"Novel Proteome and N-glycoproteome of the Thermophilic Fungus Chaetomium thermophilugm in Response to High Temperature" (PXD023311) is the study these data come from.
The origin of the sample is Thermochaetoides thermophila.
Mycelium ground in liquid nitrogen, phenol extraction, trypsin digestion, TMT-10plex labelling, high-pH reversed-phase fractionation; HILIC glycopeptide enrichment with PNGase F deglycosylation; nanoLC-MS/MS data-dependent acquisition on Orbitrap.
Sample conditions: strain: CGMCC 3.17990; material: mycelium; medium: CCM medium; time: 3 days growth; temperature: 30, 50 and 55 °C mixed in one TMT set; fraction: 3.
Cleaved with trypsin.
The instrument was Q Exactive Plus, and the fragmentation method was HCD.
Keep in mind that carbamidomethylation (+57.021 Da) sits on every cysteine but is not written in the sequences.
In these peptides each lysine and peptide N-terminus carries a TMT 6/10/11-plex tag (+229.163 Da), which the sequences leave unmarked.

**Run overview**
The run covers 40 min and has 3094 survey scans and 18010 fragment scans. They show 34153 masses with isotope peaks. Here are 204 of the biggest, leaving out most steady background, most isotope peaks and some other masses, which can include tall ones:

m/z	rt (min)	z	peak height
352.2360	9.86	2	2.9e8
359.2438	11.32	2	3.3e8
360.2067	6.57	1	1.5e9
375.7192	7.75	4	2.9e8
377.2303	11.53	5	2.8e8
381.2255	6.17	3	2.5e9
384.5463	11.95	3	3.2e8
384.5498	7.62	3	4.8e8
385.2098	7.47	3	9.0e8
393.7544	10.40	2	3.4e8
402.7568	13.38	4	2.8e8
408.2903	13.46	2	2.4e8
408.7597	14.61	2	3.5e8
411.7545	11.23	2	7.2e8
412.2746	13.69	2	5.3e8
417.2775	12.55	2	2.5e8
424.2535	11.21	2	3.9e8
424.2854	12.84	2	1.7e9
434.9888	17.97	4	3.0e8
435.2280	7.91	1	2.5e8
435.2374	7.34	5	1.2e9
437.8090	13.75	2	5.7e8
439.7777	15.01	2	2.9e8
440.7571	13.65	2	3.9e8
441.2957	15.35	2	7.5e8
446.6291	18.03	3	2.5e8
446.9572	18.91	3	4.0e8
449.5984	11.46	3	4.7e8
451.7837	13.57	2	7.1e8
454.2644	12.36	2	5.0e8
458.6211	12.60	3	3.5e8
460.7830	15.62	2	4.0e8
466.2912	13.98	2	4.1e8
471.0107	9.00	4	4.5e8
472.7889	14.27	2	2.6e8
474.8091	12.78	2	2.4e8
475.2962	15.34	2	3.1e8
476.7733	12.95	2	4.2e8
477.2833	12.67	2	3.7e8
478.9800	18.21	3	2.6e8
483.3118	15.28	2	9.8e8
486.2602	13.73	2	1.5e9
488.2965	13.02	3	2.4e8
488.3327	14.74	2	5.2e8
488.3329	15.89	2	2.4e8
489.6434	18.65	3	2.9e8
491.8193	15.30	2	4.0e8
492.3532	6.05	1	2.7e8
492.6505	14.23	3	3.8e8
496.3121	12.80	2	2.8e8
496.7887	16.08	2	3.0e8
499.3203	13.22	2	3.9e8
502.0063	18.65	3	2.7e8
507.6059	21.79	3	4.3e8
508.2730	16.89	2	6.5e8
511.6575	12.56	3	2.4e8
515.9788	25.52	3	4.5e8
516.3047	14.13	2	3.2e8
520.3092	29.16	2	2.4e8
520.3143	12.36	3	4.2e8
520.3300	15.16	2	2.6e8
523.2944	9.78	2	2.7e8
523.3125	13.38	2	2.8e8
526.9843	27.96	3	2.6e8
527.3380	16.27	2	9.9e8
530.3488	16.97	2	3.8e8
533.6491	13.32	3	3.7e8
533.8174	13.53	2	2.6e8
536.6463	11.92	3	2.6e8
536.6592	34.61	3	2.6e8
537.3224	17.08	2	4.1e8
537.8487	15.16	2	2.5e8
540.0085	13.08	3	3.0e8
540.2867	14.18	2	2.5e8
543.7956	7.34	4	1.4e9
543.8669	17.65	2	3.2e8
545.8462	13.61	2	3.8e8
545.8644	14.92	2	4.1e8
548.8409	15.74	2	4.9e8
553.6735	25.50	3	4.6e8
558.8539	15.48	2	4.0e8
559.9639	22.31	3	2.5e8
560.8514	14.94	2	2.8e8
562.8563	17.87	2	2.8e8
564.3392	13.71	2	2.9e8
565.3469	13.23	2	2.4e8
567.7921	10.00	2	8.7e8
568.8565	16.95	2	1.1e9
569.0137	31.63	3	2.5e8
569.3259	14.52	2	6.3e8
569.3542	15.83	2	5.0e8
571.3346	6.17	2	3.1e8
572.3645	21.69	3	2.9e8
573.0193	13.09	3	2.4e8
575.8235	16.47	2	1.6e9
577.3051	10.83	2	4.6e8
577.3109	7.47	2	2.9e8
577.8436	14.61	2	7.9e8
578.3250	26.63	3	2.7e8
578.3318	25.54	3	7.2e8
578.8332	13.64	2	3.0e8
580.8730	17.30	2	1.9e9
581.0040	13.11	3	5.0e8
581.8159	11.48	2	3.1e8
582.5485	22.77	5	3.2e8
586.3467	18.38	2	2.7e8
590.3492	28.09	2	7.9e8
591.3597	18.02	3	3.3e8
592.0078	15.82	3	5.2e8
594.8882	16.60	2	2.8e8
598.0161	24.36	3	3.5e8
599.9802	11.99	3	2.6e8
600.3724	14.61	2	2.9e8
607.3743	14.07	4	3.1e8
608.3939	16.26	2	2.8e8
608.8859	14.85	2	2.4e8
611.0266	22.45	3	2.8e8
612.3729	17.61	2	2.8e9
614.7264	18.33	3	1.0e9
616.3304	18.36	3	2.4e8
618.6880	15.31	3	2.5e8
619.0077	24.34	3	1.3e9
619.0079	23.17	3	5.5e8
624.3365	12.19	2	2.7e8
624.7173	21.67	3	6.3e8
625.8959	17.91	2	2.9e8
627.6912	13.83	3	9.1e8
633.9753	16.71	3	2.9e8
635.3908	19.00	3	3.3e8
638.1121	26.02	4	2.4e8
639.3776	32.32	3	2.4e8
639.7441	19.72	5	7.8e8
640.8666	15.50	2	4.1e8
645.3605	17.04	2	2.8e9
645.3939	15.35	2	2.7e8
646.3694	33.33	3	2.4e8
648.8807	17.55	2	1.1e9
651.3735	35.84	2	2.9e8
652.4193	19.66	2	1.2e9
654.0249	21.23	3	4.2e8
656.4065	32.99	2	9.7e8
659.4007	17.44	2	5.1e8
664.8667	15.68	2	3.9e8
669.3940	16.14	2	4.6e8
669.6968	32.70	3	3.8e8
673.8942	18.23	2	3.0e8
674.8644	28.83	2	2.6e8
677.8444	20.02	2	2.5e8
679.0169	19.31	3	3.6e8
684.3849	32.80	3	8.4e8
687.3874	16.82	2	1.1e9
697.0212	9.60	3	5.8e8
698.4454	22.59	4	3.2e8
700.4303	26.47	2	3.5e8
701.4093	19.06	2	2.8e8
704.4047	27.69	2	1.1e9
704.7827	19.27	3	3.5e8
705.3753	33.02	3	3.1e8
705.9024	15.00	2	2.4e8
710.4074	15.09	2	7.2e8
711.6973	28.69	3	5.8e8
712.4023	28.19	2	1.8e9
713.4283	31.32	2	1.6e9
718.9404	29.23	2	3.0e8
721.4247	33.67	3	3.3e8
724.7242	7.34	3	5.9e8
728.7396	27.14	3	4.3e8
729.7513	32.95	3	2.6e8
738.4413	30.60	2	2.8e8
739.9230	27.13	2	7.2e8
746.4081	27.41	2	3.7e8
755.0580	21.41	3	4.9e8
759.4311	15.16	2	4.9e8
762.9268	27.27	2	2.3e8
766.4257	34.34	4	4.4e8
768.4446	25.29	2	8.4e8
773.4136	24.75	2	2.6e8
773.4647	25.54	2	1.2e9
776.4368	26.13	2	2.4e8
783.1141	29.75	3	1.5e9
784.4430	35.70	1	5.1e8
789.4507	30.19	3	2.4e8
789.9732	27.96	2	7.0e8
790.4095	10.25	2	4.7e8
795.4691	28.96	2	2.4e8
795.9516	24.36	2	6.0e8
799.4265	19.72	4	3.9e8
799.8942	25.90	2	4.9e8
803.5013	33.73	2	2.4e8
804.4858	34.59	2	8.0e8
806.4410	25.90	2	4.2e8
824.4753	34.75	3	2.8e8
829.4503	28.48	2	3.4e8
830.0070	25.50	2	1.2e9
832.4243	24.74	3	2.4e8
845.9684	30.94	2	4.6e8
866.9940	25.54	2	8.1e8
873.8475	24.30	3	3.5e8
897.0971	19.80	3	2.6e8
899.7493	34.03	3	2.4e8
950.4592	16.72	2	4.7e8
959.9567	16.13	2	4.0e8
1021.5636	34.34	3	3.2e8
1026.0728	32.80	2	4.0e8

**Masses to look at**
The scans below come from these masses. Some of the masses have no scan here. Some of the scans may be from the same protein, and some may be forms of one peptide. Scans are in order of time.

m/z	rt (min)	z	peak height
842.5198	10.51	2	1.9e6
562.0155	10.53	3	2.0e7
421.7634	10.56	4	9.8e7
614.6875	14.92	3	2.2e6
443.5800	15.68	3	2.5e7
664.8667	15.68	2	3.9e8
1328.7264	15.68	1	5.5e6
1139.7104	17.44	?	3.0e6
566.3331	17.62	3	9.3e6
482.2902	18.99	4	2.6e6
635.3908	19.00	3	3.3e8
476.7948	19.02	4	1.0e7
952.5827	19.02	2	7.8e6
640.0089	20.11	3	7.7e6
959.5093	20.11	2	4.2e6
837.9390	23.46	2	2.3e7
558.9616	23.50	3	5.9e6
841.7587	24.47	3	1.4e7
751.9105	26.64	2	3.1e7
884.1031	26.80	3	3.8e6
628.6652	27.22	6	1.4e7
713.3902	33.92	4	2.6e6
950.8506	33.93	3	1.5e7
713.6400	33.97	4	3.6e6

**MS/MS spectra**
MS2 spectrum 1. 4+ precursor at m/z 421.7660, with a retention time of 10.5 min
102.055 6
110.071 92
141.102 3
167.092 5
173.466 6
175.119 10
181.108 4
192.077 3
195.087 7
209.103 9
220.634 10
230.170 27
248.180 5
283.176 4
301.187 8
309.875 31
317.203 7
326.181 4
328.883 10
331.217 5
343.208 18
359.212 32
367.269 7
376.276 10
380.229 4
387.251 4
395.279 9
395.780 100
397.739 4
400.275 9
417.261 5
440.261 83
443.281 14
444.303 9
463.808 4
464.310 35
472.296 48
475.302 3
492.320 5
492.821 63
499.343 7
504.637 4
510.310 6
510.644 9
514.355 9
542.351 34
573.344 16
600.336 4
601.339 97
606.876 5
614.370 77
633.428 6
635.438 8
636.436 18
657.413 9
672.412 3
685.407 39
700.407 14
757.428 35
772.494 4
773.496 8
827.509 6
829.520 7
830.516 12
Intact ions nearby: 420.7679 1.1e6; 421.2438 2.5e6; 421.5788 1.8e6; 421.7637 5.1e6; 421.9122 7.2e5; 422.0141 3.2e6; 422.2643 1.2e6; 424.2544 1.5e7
Peptide: EIEVGHGKK (confidence 0.90)
Protein: 40S ribosomal protein S7 (CTHT_0021240, G0S8C4, Chaetomium thermophilum)
Labelled peaks: {"y3++": 395.780, "b3+": 601.339, "imm. H": 110.071, "y5++": 492.821, "b2+": 472.296, "y4++": 464.310, "b5+": 757.428, "y6++": 542.351, "b1+": 359.212, "y4+++": 309.875, "intact tag": 230.170, "a3+": 573.344, "b4+": 700.407, "y1+": 376.276, "y5+++": 328.883, "a2+": 444.303, "internal GH": 195.087, "y2++": 367.269, "imm. E": 102.055, "internal GH-CO": 167.092, "a1+": 331.217, "p-H2O++++": 417.261, "y7++": 606.876, "a4+": 672.412}
Another precursor seems to contribute: GLVDAHPPAR [z=3] - y1+ 175.119, y3+ 343.208, b2+ 400.275, y4+ 440.261, b3+ 499.343, b4+ 614.370, b5+ 685.407

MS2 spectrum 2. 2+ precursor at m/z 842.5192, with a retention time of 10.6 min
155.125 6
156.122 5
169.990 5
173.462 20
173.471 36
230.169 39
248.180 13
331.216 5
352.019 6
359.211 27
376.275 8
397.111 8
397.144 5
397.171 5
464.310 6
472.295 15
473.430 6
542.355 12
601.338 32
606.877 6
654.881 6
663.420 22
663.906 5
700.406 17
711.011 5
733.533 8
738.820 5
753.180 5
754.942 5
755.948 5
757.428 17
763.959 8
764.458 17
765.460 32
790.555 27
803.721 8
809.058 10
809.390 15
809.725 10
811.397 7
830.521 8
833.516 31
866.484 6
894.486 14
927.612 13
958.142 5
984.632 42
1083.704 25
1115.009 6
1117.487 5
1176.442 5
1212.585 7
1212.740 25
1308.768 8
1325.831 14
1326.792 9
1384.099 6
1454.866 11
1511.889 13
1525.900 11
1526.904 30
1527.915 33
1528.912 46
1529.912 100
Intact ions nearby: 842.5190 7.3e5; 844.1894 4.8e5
The same neutral mass as scan 1, in a different charge state and at about the same time. Shared peaks include scan 1's b2+, b3+, b4+, b5+, y1+, y4++, y6++ and y7++.
Peptide: EIEVGHGKK (confidence 0.99)
Protein: 40S ribosomal protein S7 (CTHT_0021240, G0S8C4, Chaetomium thermophilum)
Labelled peaks: {"y5+": 984.632, "intact tag": 230.169, "b3+": 601.338, "p-H2O++": 833.516, "b1+": 359.211, "y3+": 790.555, "y7+": 1212.740, "y6+": 1083.704, "y8++": 663.420, "b5+": 757.428, "b4+": 700.406, "b2+": 472.295, "y8+": 1325.831, "b6+": 894.486, "y4+": 927.612, "y6++": 542.355, "y2+": 733.533, "b8+": 1308.768, "y1+": 376.275, "y4++": 464.310, "b8++": 654.881, "y7++": 606.877, "a1+": 331.216}

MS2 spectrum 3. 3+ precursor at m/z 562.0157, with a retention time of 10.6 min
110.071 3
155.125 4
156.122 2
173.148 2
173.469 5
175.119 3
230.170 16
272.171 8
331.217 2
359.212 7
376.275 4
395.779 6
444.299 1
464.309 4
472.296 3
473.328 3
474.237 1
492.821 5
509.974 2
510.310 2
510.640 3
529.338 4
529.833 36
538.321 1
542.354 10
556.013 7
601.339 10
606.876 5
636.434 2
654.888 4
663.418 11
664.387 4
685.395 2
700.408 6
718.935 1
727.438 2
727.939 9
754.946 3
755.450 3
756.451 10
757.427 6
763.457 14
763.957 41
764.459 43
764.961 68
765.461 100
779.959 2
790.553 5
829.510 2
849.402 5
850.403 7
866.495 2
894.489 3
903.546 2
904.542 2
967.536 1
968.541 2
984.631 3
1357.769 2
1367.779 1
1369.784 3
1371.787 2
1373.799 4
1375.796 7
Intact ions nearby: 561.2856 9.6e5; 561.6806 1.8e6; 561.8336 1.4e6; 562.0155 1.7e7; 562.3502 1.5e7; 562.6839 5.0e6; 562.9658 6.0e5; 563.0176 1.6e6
Same neutral mass as scan 2, at another charge and at about the same time. Shared peaks include scan 2's b8++, y1+, y3+, y4++, y5+, y6++, y7++ and y8++.
Peptide: EIEVGHGKK (confidence 0.99)
Protein: 40S ribosomal protein S7 (CTHT_0021240, G0S8C4, Chaetomium thermophilum)
Labelled peaks: {"intact tag": 230.170, "y8++": 663.418, "y6++": 542.354, "b3+": 601.339, "b1+": 359.212, "p-H2O+++": 556.013, "b5+": 757.427, "y3++": 395.779, "b4+": 700.408, "y5++": 492.821, "y7++": 606.876, "y3+": 790.553, "y1+": 376.275, "y4++": 464.309, "b8++": 654.888, "y5+": 984.631, "b6+": 894.489, "b2+": 472.296, "imm. H": 110.071, "a1+": 331.217, "a6+": 866.495, "a2+": 444.299}

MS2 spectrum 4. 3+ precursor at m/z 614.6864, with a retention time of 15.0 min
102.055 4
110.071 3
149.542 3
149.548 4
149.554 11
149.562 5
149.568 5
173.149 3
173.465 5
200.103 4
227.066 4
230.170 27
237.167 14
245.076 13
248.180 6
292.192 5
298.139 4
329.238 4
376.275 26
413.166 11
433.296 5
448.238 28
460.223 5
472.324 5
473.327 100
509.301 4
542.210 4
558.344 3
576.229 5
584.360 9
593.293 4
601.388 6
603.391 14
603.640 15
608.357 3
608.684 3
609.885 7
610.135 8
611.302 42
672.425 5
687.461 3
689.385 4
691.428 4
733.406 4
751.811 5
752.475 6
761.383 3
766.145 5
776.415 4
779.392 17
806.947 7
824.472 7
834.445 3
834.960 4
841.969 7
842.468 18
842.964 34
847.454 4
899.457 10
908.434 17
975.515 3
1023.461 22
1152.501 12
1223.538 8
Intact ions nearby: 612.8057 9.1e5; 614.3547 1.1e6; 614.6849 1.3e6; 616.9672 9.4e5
Peptide: unknown

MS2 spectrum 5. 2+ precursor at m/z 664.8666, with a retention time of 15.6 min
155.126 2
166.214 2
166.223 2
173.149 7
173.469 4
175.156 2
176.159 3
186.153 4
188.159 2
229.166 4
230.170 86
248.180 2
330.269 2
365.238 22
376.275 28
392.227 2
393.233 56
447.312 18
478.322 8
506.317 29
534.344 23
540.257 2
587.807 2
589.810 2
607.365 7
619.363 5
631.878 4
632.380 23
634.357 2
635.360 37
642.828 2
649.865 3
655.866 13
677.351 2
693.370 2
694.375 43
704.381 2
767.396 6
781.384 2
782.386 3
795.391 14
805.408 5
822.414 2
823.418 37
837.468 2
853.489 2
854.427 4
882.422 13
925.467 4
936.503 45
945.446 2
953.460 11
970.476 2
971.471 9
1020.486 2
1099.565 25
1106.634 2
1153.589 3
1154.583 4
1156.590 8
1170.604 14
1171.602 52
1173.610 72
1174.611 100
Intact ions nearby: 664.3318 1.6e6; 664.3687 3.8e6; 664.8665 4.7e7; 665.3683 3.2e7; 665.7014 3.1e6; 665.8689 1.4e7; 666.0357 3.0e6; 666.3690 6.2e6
Peptide: YLECSAK (confidence 0.99)
Protein: GTP-binding protein rho1-like protein (CTHT_0013650, G0S1H8, Chaetomium thermophilum)
Labelled peaks: {"intact tag": 230.170, "b1+": 393.233, "y6+": 936.503, "y4+": 694.375, "y5+": 823.418, "b3+": 635.360, "b2+": 506.317, "y1+": 376.275, "y3+": 534.344, "a1+": 365.238, "y2+": 447.312, "b4+": 795.391, "b5+": 882.422, "p-H2O++": 655.866, "b6+": 953.460, "a2+": 478.322, "a3+": 607.365, "a4+": 767.396, "y5-H2O+": 805.408, "a6+": 925.467, "a5+": 854.427, "y4-NH3+": 677.351}

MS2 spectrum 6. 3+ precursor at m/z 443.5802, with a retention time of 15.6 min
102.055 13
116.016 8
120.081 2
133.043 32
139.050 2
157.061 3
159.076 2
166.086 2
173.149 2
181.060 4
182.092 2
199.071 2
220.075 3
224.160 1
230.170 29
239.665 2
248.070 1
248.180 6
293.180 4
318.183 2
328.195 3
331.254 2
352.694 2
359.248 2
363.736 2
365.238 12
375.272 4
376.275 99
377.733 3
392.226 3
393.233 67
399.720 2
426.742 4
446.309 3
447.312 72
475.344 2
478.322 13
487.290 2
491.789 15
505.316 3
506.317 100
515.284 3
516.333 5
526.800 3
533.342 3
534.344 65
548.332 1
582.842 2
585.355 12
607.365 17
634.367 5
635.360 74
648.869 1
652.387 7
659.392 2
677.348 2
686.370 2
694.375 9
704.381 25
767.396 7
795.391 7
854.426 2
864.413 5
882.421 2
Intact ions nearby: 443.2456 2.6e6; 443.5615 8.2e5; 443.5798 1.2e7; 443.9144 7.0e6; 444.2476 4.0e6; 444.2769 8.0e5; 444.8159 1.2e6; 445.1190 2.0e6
Same neutral mass as scan 5, in a different charge state and at about the same time. Shared peaks include scan 5's b2+, b3+, b4+, b5+, y1+, y2+, y3+ and y4+.
Peptide: YLECSAK (confidence 0.99)
Protein: GTP-binding protein rho1-like protein (CTHT_0013650, G0S1H8, Chaetomium thermophilum)
Labelled peaks: {"b2+": 506.317, "y1+": 376.275, "b3+": 635.360, "y2+": 447.312, "b1+": 393.233, "y3+": 534.344, "imm. C(cam)": 133.043, "intact tag": 230.170, "a3+": 607.365, "imm. E": 102.055, "a2+": 478.322, "a1+": 365.238, "y4+": 694.375, "b4+": 795.391, "a4+": 767.396, "y3-H2O+": 516.333, "b5-H2O+": 864.413, "internal CS-CO": 220.075, "internal SA": 159.076, "b5+": 882.421, "y4-NH3+": 677.348, "y1-NH3+": 359.248, "a5+": 854.426, "internal CS": 248.070, "y2++": 224.160}

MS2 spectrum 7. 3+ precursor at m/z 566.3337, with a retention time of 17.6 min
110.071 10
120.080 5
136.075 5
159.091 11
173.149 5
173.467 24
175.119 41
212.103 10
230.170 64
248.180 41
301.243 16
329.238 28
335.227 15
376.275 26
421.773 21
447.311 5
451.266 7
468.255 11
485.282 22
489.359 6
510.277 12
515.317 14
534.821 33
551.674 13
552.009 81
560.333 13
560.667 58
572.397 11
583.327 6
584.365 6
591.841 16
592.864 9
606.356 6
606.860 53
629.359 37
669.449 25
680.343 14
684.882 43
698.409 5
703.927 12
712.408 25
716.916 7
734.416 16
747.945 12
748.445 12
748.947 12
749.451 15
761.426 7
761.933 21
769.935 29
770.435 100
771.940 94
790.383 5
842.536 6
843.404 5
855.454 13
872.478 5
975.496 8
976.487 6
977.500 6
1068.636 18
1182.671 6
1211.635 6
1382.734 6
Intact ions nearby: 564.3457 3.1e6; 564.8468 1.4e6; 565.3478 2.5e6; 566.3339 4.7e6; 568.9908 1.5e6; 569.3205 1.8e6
Peptide: VWNPEKPNVR (confidence 0.99)
Protein: WD40 repeat-containing protein (CTHT_0010010, G0S0H2, Chaetomium thermophilum)
Labelled peaks: {"intact tag": 230.170, "b6++": 606.860, "y9++": 684.882, "y1+": 175.119, "b3+": 629.359, "y7++": 534.821, "b1+": 329.238, "b8++": 712.408, "y4+": 485.282, "y5++": 421.773, "b9++": 761.933, "y7+": 1068.636, "a1+": 301.243, "y8++": 591.841, "b2+": 515.317, "b5+": 855.454, "p-H2O+++": 560.333, "y4-NH3+": 468.255, "imm. W": 159.091, "y8-NH3++": 583.327, "y5+": 842.536, "y8+": 1182.671}

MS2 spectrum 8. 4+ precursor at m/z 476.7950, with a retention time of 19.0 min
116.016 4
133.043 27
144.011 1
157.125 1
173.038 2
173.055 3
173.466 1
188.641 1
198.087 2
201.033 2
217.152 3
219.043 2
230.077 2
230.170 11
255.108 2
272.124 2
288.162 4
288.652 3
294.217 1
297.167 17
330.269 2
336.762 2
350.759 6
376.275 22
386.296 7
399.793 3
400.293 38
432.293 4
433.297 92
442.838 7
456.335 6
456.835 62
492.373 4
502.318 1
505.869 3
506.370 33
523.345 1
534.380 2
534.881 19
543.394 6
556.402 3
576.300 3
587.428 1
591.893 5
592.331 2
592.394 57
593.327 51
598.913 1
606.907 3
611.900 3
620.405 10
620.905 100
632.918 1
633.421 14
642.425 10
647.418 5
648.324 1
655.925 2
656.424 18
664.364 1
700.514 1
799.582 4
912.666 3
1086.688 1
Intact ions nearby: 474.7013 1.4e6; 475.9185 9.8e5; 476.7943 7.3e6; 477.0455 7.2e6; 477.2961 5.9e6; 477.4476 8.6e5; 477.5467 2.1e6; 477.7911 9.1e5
Peptide: KLVIVGDGACGK (confidence 0.99)
Protein: GTP-binding protein rho1-like protein (CTHT_0013650, G0S1H8, Chaetomium thermophilum)
Labelled peaks: {"b8++": 620.905, "y2+": 433.297, "b4++": 456.835, "b7++": 592.394, "y3+": 593.327, "b3++": 400.293, "b5++": 506.370, "imm. C(cam)": 133.043, "y1+": 376.275, "b6++": 534.881, "b9++": 656.424, "y3++": 297.167, "intact tag": 230.170, "b2++": 350.759, "b9-H2O++": 647.418, "b3+": 799.582, "b4+": 912.666, "y3-NH3+": 576.300, "y3-NH3++": 288.652, "y2++": 217.152, "internal GD": 173.055, "b8-H2O++": 611.900, "internal VGD": 272.124, "internal GDG": 230.077, "b2+": 700.514, "y4+": 664.364, "b1+": 587.428, "b1++": 294.217, "y1++": 188.641}

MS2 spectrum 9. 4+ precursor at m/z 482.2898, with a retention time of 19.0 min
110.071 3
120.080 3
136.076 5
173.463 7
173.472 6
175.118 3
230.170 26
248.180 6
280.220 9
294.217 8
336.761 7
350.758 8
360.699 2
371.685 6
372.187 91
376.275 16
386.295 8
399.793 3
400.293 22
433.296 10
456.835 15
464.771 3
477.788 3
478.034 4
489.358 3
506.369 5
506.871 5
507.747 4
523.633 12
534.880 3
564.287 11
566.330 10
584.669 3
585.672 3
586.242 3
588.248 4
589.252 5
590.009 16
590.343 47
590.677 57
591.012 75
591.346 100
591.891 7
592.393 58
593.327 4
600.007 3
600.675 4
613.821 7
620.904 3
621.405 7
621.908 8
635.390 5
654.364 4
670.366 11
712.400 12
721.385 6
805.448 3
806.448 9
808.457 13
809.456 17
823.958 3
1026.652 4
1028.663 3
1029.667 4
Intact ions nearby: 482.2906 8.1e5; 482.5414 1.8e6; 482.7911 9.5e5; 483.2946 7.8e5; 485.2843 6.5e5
Peptide: no reliable match

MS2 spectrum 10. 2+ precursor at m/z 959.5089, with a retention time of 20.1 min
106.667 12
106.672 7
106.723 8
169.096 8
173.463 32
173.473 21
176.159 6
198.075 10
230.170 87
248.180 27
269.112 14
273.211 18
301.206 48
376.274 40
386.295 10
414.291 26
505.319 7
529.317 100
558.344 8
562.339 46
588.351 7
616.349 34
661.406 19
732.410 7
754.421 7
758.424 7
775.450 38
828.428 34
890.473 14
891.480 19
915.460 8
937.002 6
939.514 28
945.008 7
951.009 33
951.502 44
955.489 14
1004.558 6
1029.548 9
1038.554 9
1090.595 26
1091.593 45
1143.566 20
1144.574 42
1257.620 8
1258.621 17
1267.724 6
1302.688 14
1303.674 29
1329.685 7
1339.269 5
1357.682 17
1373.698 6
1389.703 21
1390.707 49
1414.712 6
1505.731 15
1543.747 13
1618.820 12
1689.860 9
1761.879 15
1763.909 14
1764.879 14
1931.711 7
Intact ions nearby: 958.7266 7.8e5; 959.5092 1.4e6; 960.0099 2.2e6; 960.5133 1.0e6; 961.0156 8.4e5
Peptide: AIDSPDSLDNVGEK (confidence 0.99)
Protein: GTP-binding protein rho1-like protein (CTHT_0013650, G0S1H8, Chaetomium thermophilum)
Labelled peaks: {"b3+": 529.317, "intact tag": 230.170, "b1+": 301.206, "y3+": 562.339, "y1+": 376.274, "y5+": 775.450, "b6+": 828.428, "b4+": 616.349, "b2+": 414.291, "y8+": 1090.595, "y11+": 1389.703, "b9+": 1143.566, "y4+": 661.406, "a1+": 273.211, "y6+": 890.473, "a2+": 386.295, "b10+": 1257.620, "b7+": 915.460, "y2+": 505.319, "a4+": 588.351, "y5-NH3+": 758.424}

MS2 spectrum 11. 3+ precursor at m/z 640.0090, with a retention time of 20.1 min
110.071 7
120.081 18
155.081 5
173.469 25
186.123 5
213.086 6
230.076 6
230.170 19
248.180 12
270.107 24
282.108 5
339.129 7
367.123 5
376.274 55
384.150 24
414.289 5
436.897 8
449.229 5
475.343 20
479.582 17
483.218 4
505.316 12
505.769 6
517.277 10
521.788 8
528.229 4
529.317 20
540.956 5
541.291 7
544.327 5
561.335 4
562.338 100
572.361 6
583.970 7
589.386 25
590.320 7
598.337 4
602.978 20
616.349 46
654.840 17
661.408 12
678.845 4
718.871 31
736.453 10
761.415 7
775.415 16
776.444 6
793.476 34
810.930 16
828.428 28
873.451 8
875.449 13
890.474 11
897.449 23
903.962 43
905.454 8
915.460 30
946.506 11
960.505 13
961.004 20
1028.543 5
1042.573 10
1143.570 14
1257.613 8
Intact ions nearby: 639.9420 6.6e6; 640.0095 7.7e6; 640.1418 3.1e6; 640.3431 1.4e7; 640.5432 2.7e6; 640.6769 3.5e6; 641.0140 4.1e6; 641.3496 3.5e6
The same neutral mass as scan 10, in a different charge state and at about the same time. Shared peaks include scan 10's b7+, b9+, b10+, y1+, y2+, y3+, y4+ and y6+.
Peptide: AIDSPDSLDNVGEK (confidence 0.99)
Protein: GTP-binding protein rho1-like protein (CTHT_0013650, G0S1H8, Chaetomium thermophilum)
Labelled peaks: {"y3+": 562.338, "y1+": 376.274, "b4+": 616.349, "b7+": 915.460, "b6+": 828.428, "b7-H2O+": 897.449, "b3+": 529.317, "intact tag": 230.170, "b9+": 1143.570, "y2+": 505.316, "y4+": 661.408, "y6+": 890.474, "b10+": 1257.613, "y6-NH3+": 873.451, "b8+": 1028.543, "y3-H2O+": 544.327, "b2+": 414.289, "internal PDSLD": 528.229, "b4-H2O+": 598.337}

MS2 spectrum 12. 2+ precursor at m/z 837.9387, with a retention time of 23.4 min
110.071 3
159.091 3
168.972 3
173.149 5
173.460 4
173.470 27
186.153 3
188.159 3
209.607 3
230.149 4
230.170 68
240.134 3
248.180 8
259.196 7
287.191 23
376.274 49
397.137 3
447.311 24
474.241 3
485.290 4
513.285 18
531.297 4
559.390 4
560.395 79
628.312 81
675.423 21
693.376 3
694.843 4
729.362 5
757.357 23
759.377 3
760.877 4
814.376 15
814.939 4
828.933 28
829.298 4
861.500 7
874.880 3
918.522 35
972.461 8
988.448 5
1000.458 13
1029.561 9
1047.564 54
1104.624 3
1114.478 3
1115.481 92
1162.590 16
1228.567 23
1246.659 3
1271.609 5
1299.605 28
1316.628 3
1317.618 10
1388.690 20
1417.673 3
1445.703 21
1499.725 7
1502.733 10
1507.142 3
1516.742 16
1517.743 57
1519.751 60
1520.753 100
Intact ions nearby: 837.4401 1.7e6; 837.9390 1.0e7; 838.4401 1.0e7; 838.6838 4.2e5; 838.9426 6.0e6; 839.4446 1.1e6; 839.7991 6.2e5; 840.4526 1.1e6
Peptide: GPEDEGWDLAK (confidence 0.99)
Protein: Uncharacterized protein (CTHT_0062300, G0SE38, Chaetomium thermophilum)
Labelled peaks: {"b8+": 1115.481, "b4+": 628.312, "y3+": 560.395, "intact tag": 230.170, "y7+": 1047.564, "y1+": 376.274, "y6+": 918.522, "p-H2O++": 828.933, "b10+": 1299.605, "y2+": 447.311, "b1+": 287.191, "b9+": 1228.567, "b5+": 757.357, "y4+": 675.423, "y10+": 1388.690, "b3+": 513.285, "y8+": 1162.590, "b6+": 814.376, "b7+": 1000.458, "y7-H2O+": 1029.561, "a7+": 972.461, "a1+": 259.196, "y5+": 861.500, "a5+": 729.362, "a10+": 1271.609, "y10++": 694.843, "a3+": 485.290, "imm. W": 159.091}

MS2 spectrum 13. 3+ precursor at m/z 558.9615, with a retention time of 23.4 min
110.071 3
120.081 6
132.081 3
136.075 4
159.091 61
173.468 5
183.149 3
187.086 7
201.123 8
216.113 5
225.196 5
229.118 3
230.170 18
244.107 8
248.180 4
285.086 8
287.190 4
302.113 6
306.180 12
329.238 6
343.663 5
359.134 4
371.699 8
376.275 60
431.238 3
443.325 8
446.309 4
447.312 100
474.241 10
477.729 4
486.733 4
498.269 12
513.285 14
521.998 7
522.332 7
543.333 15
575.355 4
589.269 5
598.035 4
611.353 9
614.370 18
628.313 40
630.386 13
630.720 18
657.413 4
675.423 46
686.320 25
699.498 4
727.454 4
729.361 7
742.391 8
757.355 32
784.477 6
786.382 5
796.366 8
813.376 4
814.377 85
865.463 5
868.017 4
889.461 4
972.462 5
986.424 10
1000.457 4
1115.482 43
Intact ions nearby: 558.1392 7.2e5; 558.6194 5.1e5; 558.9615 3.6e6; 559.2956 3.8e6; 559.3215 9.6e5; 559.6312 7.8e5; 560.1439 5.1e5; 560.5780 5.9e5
The same neutral mass as scan 12, at another charge and at about the same time. Recurring here: scan 12's b4+, b5+, b6+, b7+, b8+, y1+, y2+ and y4+.
Peptide: GPEDEGWDLAK (confidence 0.99)
Protein: Uncharacterized protein (CTHT_0062300, G0SE38, Chaetomium thermophilum)
Labelled peaks: {"y2+": 447.312, "b6+": 814.377, "imm. W": 159.091, "y1+": 376.275, "y4+": 675.423, "b8+": 1115.482, "b4+": 628.313, "b5+": 757.355, "intact tag": 230.170, "b3+": 513.285, "internal DL-CO": 201.123, "internal GW": 244.107, "b6-H2O+": 796.366, "a5+": 729.361, "internal WD": 302.113, "a6+": 786.382, "a7+": 972.462, "internal GW-CO": 216.113, "internal GWD": 359.134, "b1+": 287.190, "b7+": 1000.457, "y4-H2O+": 657.413, "internal DL": 229.118}
Another precursor seems to contribute: MHLMFVPDGQGGR [z=3] - y5+ 474.241, b2+ 498.269, y6+ 589.269, b3+ 611.353, y7+ 686.320, b4+ 742.391, b5+ 889.461

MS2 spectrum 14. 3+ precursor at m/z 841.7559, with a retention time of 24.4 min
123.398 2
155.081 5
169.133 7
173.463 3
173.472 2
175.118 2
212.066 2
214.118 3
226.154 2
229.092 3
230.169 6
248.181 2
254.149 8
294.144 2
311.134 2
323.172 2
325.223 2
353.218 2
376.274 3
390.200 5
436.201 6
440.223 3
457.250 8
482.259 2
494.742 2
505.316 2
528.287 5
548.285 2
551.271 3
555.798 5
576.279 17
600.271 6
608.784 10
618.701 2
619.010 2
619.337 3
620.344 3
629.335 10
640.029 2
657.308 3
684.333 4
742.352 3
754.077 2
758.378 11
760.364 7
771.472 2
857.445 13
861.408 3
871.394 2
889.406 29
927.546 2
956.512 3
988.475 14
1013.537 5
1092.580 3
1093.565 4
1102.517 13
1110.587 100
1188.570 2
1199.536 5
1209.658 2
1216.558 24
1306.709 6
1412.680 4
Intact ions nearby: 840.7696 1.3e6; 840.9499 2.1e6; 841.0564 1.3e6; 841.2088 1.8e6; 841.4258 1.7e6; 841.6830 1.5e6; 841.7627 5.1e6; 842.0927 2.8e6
Peptide: no peptide assigned
Seems to contain ions of: CWPSEVNNPVPGVVETAPANR [z=3] - y1+ 175.118, y4+ 457.250, y5+ 528.287, b2+ 576.279, y6+ 629.335, y7+ 758.378, b4+ 760.364, y8+ 857.445, b5+ 889.406, y9+ 956.512, b6+ 988.475, y10+ 1013.537, b7+ 1102.517, y11+ 1110.587, y12+ 1209.658, b8+ 1216.558, y13+ 1306.709, b10+ 1412.680

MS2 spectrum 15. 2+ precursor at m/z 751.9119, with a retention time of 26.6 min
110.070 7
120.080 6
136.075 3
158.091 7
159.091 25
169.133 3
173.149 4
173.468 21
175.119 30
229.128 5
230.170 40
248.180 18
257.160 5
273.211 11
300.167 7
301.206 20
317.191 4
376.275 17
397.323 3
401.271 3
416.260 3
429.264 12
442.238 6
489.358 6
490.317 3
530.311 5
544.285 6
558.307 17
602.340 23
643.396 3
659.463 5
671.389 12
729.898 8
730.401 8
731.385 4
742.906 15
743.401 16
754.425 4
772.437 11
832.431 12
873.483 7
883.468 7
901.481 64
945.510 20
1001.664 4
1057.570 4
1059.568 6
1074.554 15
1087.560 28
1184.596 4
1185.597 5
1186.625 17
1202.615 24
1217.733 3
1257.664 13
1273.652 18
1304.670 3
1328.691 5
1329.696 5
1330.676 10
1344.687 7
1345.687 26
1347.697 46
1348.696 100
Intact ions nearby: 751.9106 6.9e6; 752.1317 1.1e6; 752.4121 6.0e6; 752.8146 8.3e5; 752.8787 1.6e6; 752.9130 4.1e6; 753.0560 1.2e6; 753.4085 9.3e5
Peptide: AQELTEWVAAR (confidence 0.99)
Protein: Uncharacterized protein (CTHT_0054110, G0SBM5, Chaetomium thermophilum)
Labelled peaks: {"b6+": 901.481, "intact tag": 230.170, "y1+": 175.119, "b7+": 1087.560, "imm. W": 159.091, "y10+": 1202.615, "y5+": 602.340, "b1+": 301.206, "y8+": 945.510, "b3+": 558.307, "b8+": 1186.625, "p-NH3++": 743.401, "p-H2O++": 742.906, "y9+": 1074.554, "b9+": 1257.664, "y7+": 832.431, "b2+": 429.264, "b4+": 671.389, "b5+": 772.437, "a1+": 273.211, "a6+": 873.483, "y3-NH3+": 300.167, "b6-H2O+": 883.468, "y1-NH3+": 158.091, "a7+": 1059.568, "b10+ isotope": 1329.696, "b10+": 1328.691, "y2-NH3+": 229.128, "y10-NH3+": 1185.597, "a3+": 530.311, "y3+": 317.191, "y6+": 731.385, "y10-H2O+": 1184.596, "b5-H2O+": 754.425, "a4+": 643.396, "a2+": 401.271, "y4+": 416.260}

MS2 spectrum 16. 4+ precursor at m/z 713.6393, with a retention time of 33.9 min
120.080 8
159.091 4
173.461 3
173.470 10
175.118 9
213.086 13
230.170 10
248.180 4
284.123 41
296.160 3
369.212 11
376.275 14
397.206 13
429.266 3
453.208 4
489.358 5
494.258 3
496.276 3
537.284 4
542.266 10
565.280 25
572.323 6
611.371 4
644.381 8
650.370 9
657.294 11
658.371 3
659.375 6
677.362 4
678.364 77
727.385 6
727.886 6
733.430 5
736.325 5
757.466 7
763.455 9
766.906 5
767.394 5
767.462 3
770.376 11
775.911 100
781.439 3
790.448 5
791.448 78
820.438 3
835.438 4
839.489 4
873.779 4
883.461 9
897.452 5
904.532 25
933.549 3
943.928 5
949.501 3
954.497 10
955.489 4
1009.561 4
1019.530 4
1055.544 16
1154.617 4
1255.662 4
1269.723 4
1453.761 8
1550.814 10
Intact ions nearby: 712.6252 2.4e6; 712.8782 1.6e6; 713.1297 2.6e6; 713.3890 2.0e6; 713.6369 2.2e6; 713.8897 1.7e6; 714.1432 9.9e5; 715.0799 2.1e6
Peptide: DGYLIIPDALPPTTVTALLDETHR via the M+1 peak (confidence 0.99)
Protein: Uncharacterized protein (CTHT_0062300, G0SE38, Chaetomium thermophilum)
Labelled peaks: {"y14++": 775.911, "b5+": 791.448, "b4+": 678.364, "internal PDA": 284.123, "b3+": 565.280, "b6+": 904.532, "y9+": 1055.544, "internal PD": 213.086, "internal IPDA": 397.206, "y6+": 770.376, "y5+": 657.294, "y14+": 1550.814, "y4+": 542.266, "y8+": 954.497, "intact tag": 230.170, "a5+": 763.455, "a4+": 650.370, "y7+": 883.461, "y1+": 175.118, "y13+": 1453.761, "y13++ isotope": 727.886, "y13++": 727.385, "y21++++": 572.323, "y14-NH3++": 767.394, "y14-H2O++": 766.906, "y10+": 1154.617, "a3+": 537.284, "y11+": 1255.662, "internal PDALP": 494.258, "internal PPTTV": 496.276, "internal PPT": 296.160}

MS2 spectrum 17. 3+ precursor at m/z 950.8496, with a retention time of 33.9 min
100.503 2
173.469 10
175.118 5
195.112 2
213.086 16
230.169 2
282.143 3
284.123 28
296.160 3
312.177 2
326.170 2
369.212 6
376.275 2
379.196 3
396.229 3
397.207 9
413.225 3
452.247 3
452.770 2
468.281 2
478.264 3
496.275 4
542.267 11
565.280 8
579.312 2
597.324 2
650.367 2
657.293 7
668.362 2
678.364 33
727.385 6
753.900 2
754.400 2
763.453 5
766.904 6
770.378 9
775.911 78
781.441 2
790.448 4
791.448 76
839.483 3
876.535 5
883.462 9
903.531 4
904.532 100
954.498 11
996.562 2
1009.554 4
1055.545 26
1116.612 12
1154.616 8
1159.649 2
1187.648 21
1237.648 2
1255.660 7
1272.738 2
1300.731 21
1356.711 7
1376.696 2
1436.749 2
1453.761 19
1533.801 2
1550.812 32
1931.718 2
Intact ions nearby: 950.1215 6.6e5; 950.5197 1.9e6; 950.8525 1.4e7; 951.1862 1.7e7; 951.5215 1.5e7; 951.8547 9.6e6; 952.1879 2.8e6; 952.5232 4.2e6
Peptide: DGYLIIPDALPPTTVTALLDETHR (confidence 0.99)
Protein: Uncharacterized protein (CTHT_0062300, G0SE38, Chaetomium thermophilum)
Labelled peaks: {"b6+": 904.532, "y14++": 775.911, "b5+": 791.448, "b4+": 678.364, "y14+": 1550.812, "internal PDA": 284.123, "y9+": 1055.545, "b10+": 1300.731, "b9+": 1187.648, "y13+": 1453.761, "internal PD": 213.086, "b8+": 1116.612, "y8+": 954.498, "y4+": 542.267, "y7+": 883.462, "internal IPDA": 397.207, "y6+": 770.378, "y10+": 1154.616, "b3+": 565.280, "y11+": 1255.660, "y12+": 1356.711, "y5+": 657.293, "y14-H2O++": 766.904, "y13++": 727.385, "a5+": 763.453, "a6+": 876.535, "y1+": 175.118, "internal PPTTV": 496.275, "y3+": 413.225, "internal PPT": 296.160, "internal IPD": 326.170, "a4+": 650.367, "internal PP": 195.112, "internal PPTTVT": 597.324, "y14-NH3+": 1533.801, "y11-H2O+": 1237.648, "a10+": 1272.738, "a9+": 1159.649, "intact tag": 230.169, "y2+": 312.177}

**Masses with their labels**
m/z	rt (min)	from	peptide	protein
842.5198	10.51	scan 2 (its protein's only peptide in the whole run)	EIEVGHGKK	40S ribosomal protein S7 (G0S8C4) (rests on one peptide)
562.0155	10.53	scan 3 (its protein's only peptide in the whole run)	EIEVGHGKK	40S ribosomal protein S7 (G0S8C4) (rests on one peptide)
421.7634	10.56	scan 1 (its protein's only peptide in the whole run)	EIEVGHGKK	40S ribosomal protein S7 (G0S8C4) (rests on one peptide)
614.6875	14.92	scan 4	unassigned	-
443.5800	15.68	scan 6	YLECSAK	GTP-binding protein rho1-like protein (G0S1H8)
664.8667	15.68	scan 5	YLECSAK	GTP-binding protein rho1-like protein (G0S1H8)
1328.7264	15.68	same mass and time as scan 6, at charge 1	YLECSAK	GTP-binding protein rho1-like protein (G0S1H8)
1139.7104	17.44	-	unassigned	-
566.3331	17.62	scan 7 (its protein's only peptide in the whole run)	VWNPEKPNVR	WD40 repeat-containing protein (G0S0H2) (rests on one peptide)
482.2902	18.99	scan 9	unassigned	-
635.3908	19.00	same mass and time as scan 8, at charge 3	KLVIVGDGACGK	GTP-binding protein rho1-like protein (G0S1H8)
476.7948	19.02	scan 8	KLVIVGDGACGK	GTP-binding protein rho1-like protein (G0S1H8)
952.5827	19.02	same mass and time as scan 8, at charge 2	KLVIVGDGACGK	GTP-binding protein rho1-like protein (G0S1H8)
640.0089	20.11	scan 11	AIDSPDSLDNVGEK	GTP-binding protein rho1-like protein (G0S1H8)
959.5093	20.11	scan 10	AIDSPDSLDNVGEK	GTP-binding protein rho1-like protein (G0S1H8)
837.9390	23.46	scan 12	GPEDEGWDLAK	Uncharacterized protein (G0SE38)
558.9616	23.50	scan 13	GPEDEGWDLAK	Uncharacterized protein (G0SE38)
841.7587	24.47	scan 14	unassigned	-
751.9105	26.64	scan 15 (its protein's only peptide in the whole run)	AQELTEWVAAR	Uncharacterized protein (G0SBM5) (rests on one peptide)
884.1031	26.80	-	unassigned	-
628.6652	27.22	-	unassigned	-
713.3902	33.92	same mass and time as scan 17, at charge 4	DGYLIIPDALPPTTVTALLDETHR	Uncharacterized protein (G0SE38)
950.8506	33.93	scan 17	DGYLIIPDALPPTTVTALLDETHR	Uncharacterized protein (G0SE38)
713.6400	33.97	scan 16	DGYLIIPDALPPTTVTALLDETHR via the M+1 peak	Uncharacterized protein (G0SE38)

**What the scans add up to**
- Scans 5, 6, 8, 10 and 11: 3 peptides of GTP-binding protein rho1-like protein (CTHT_0013650, G0S1H8, Chaetomium thermophilum). These scans cover residues 8-19, 86-99 and 157-163 of its 194 residues.
- Scans 12, 13, 16 and 17: 2 peptides of Uncharacterized protein (CTHT_0062300, G0SE38, Chaetomium thermophilum). These scans cover residues 17-40 and 122-132 of its 322 residues.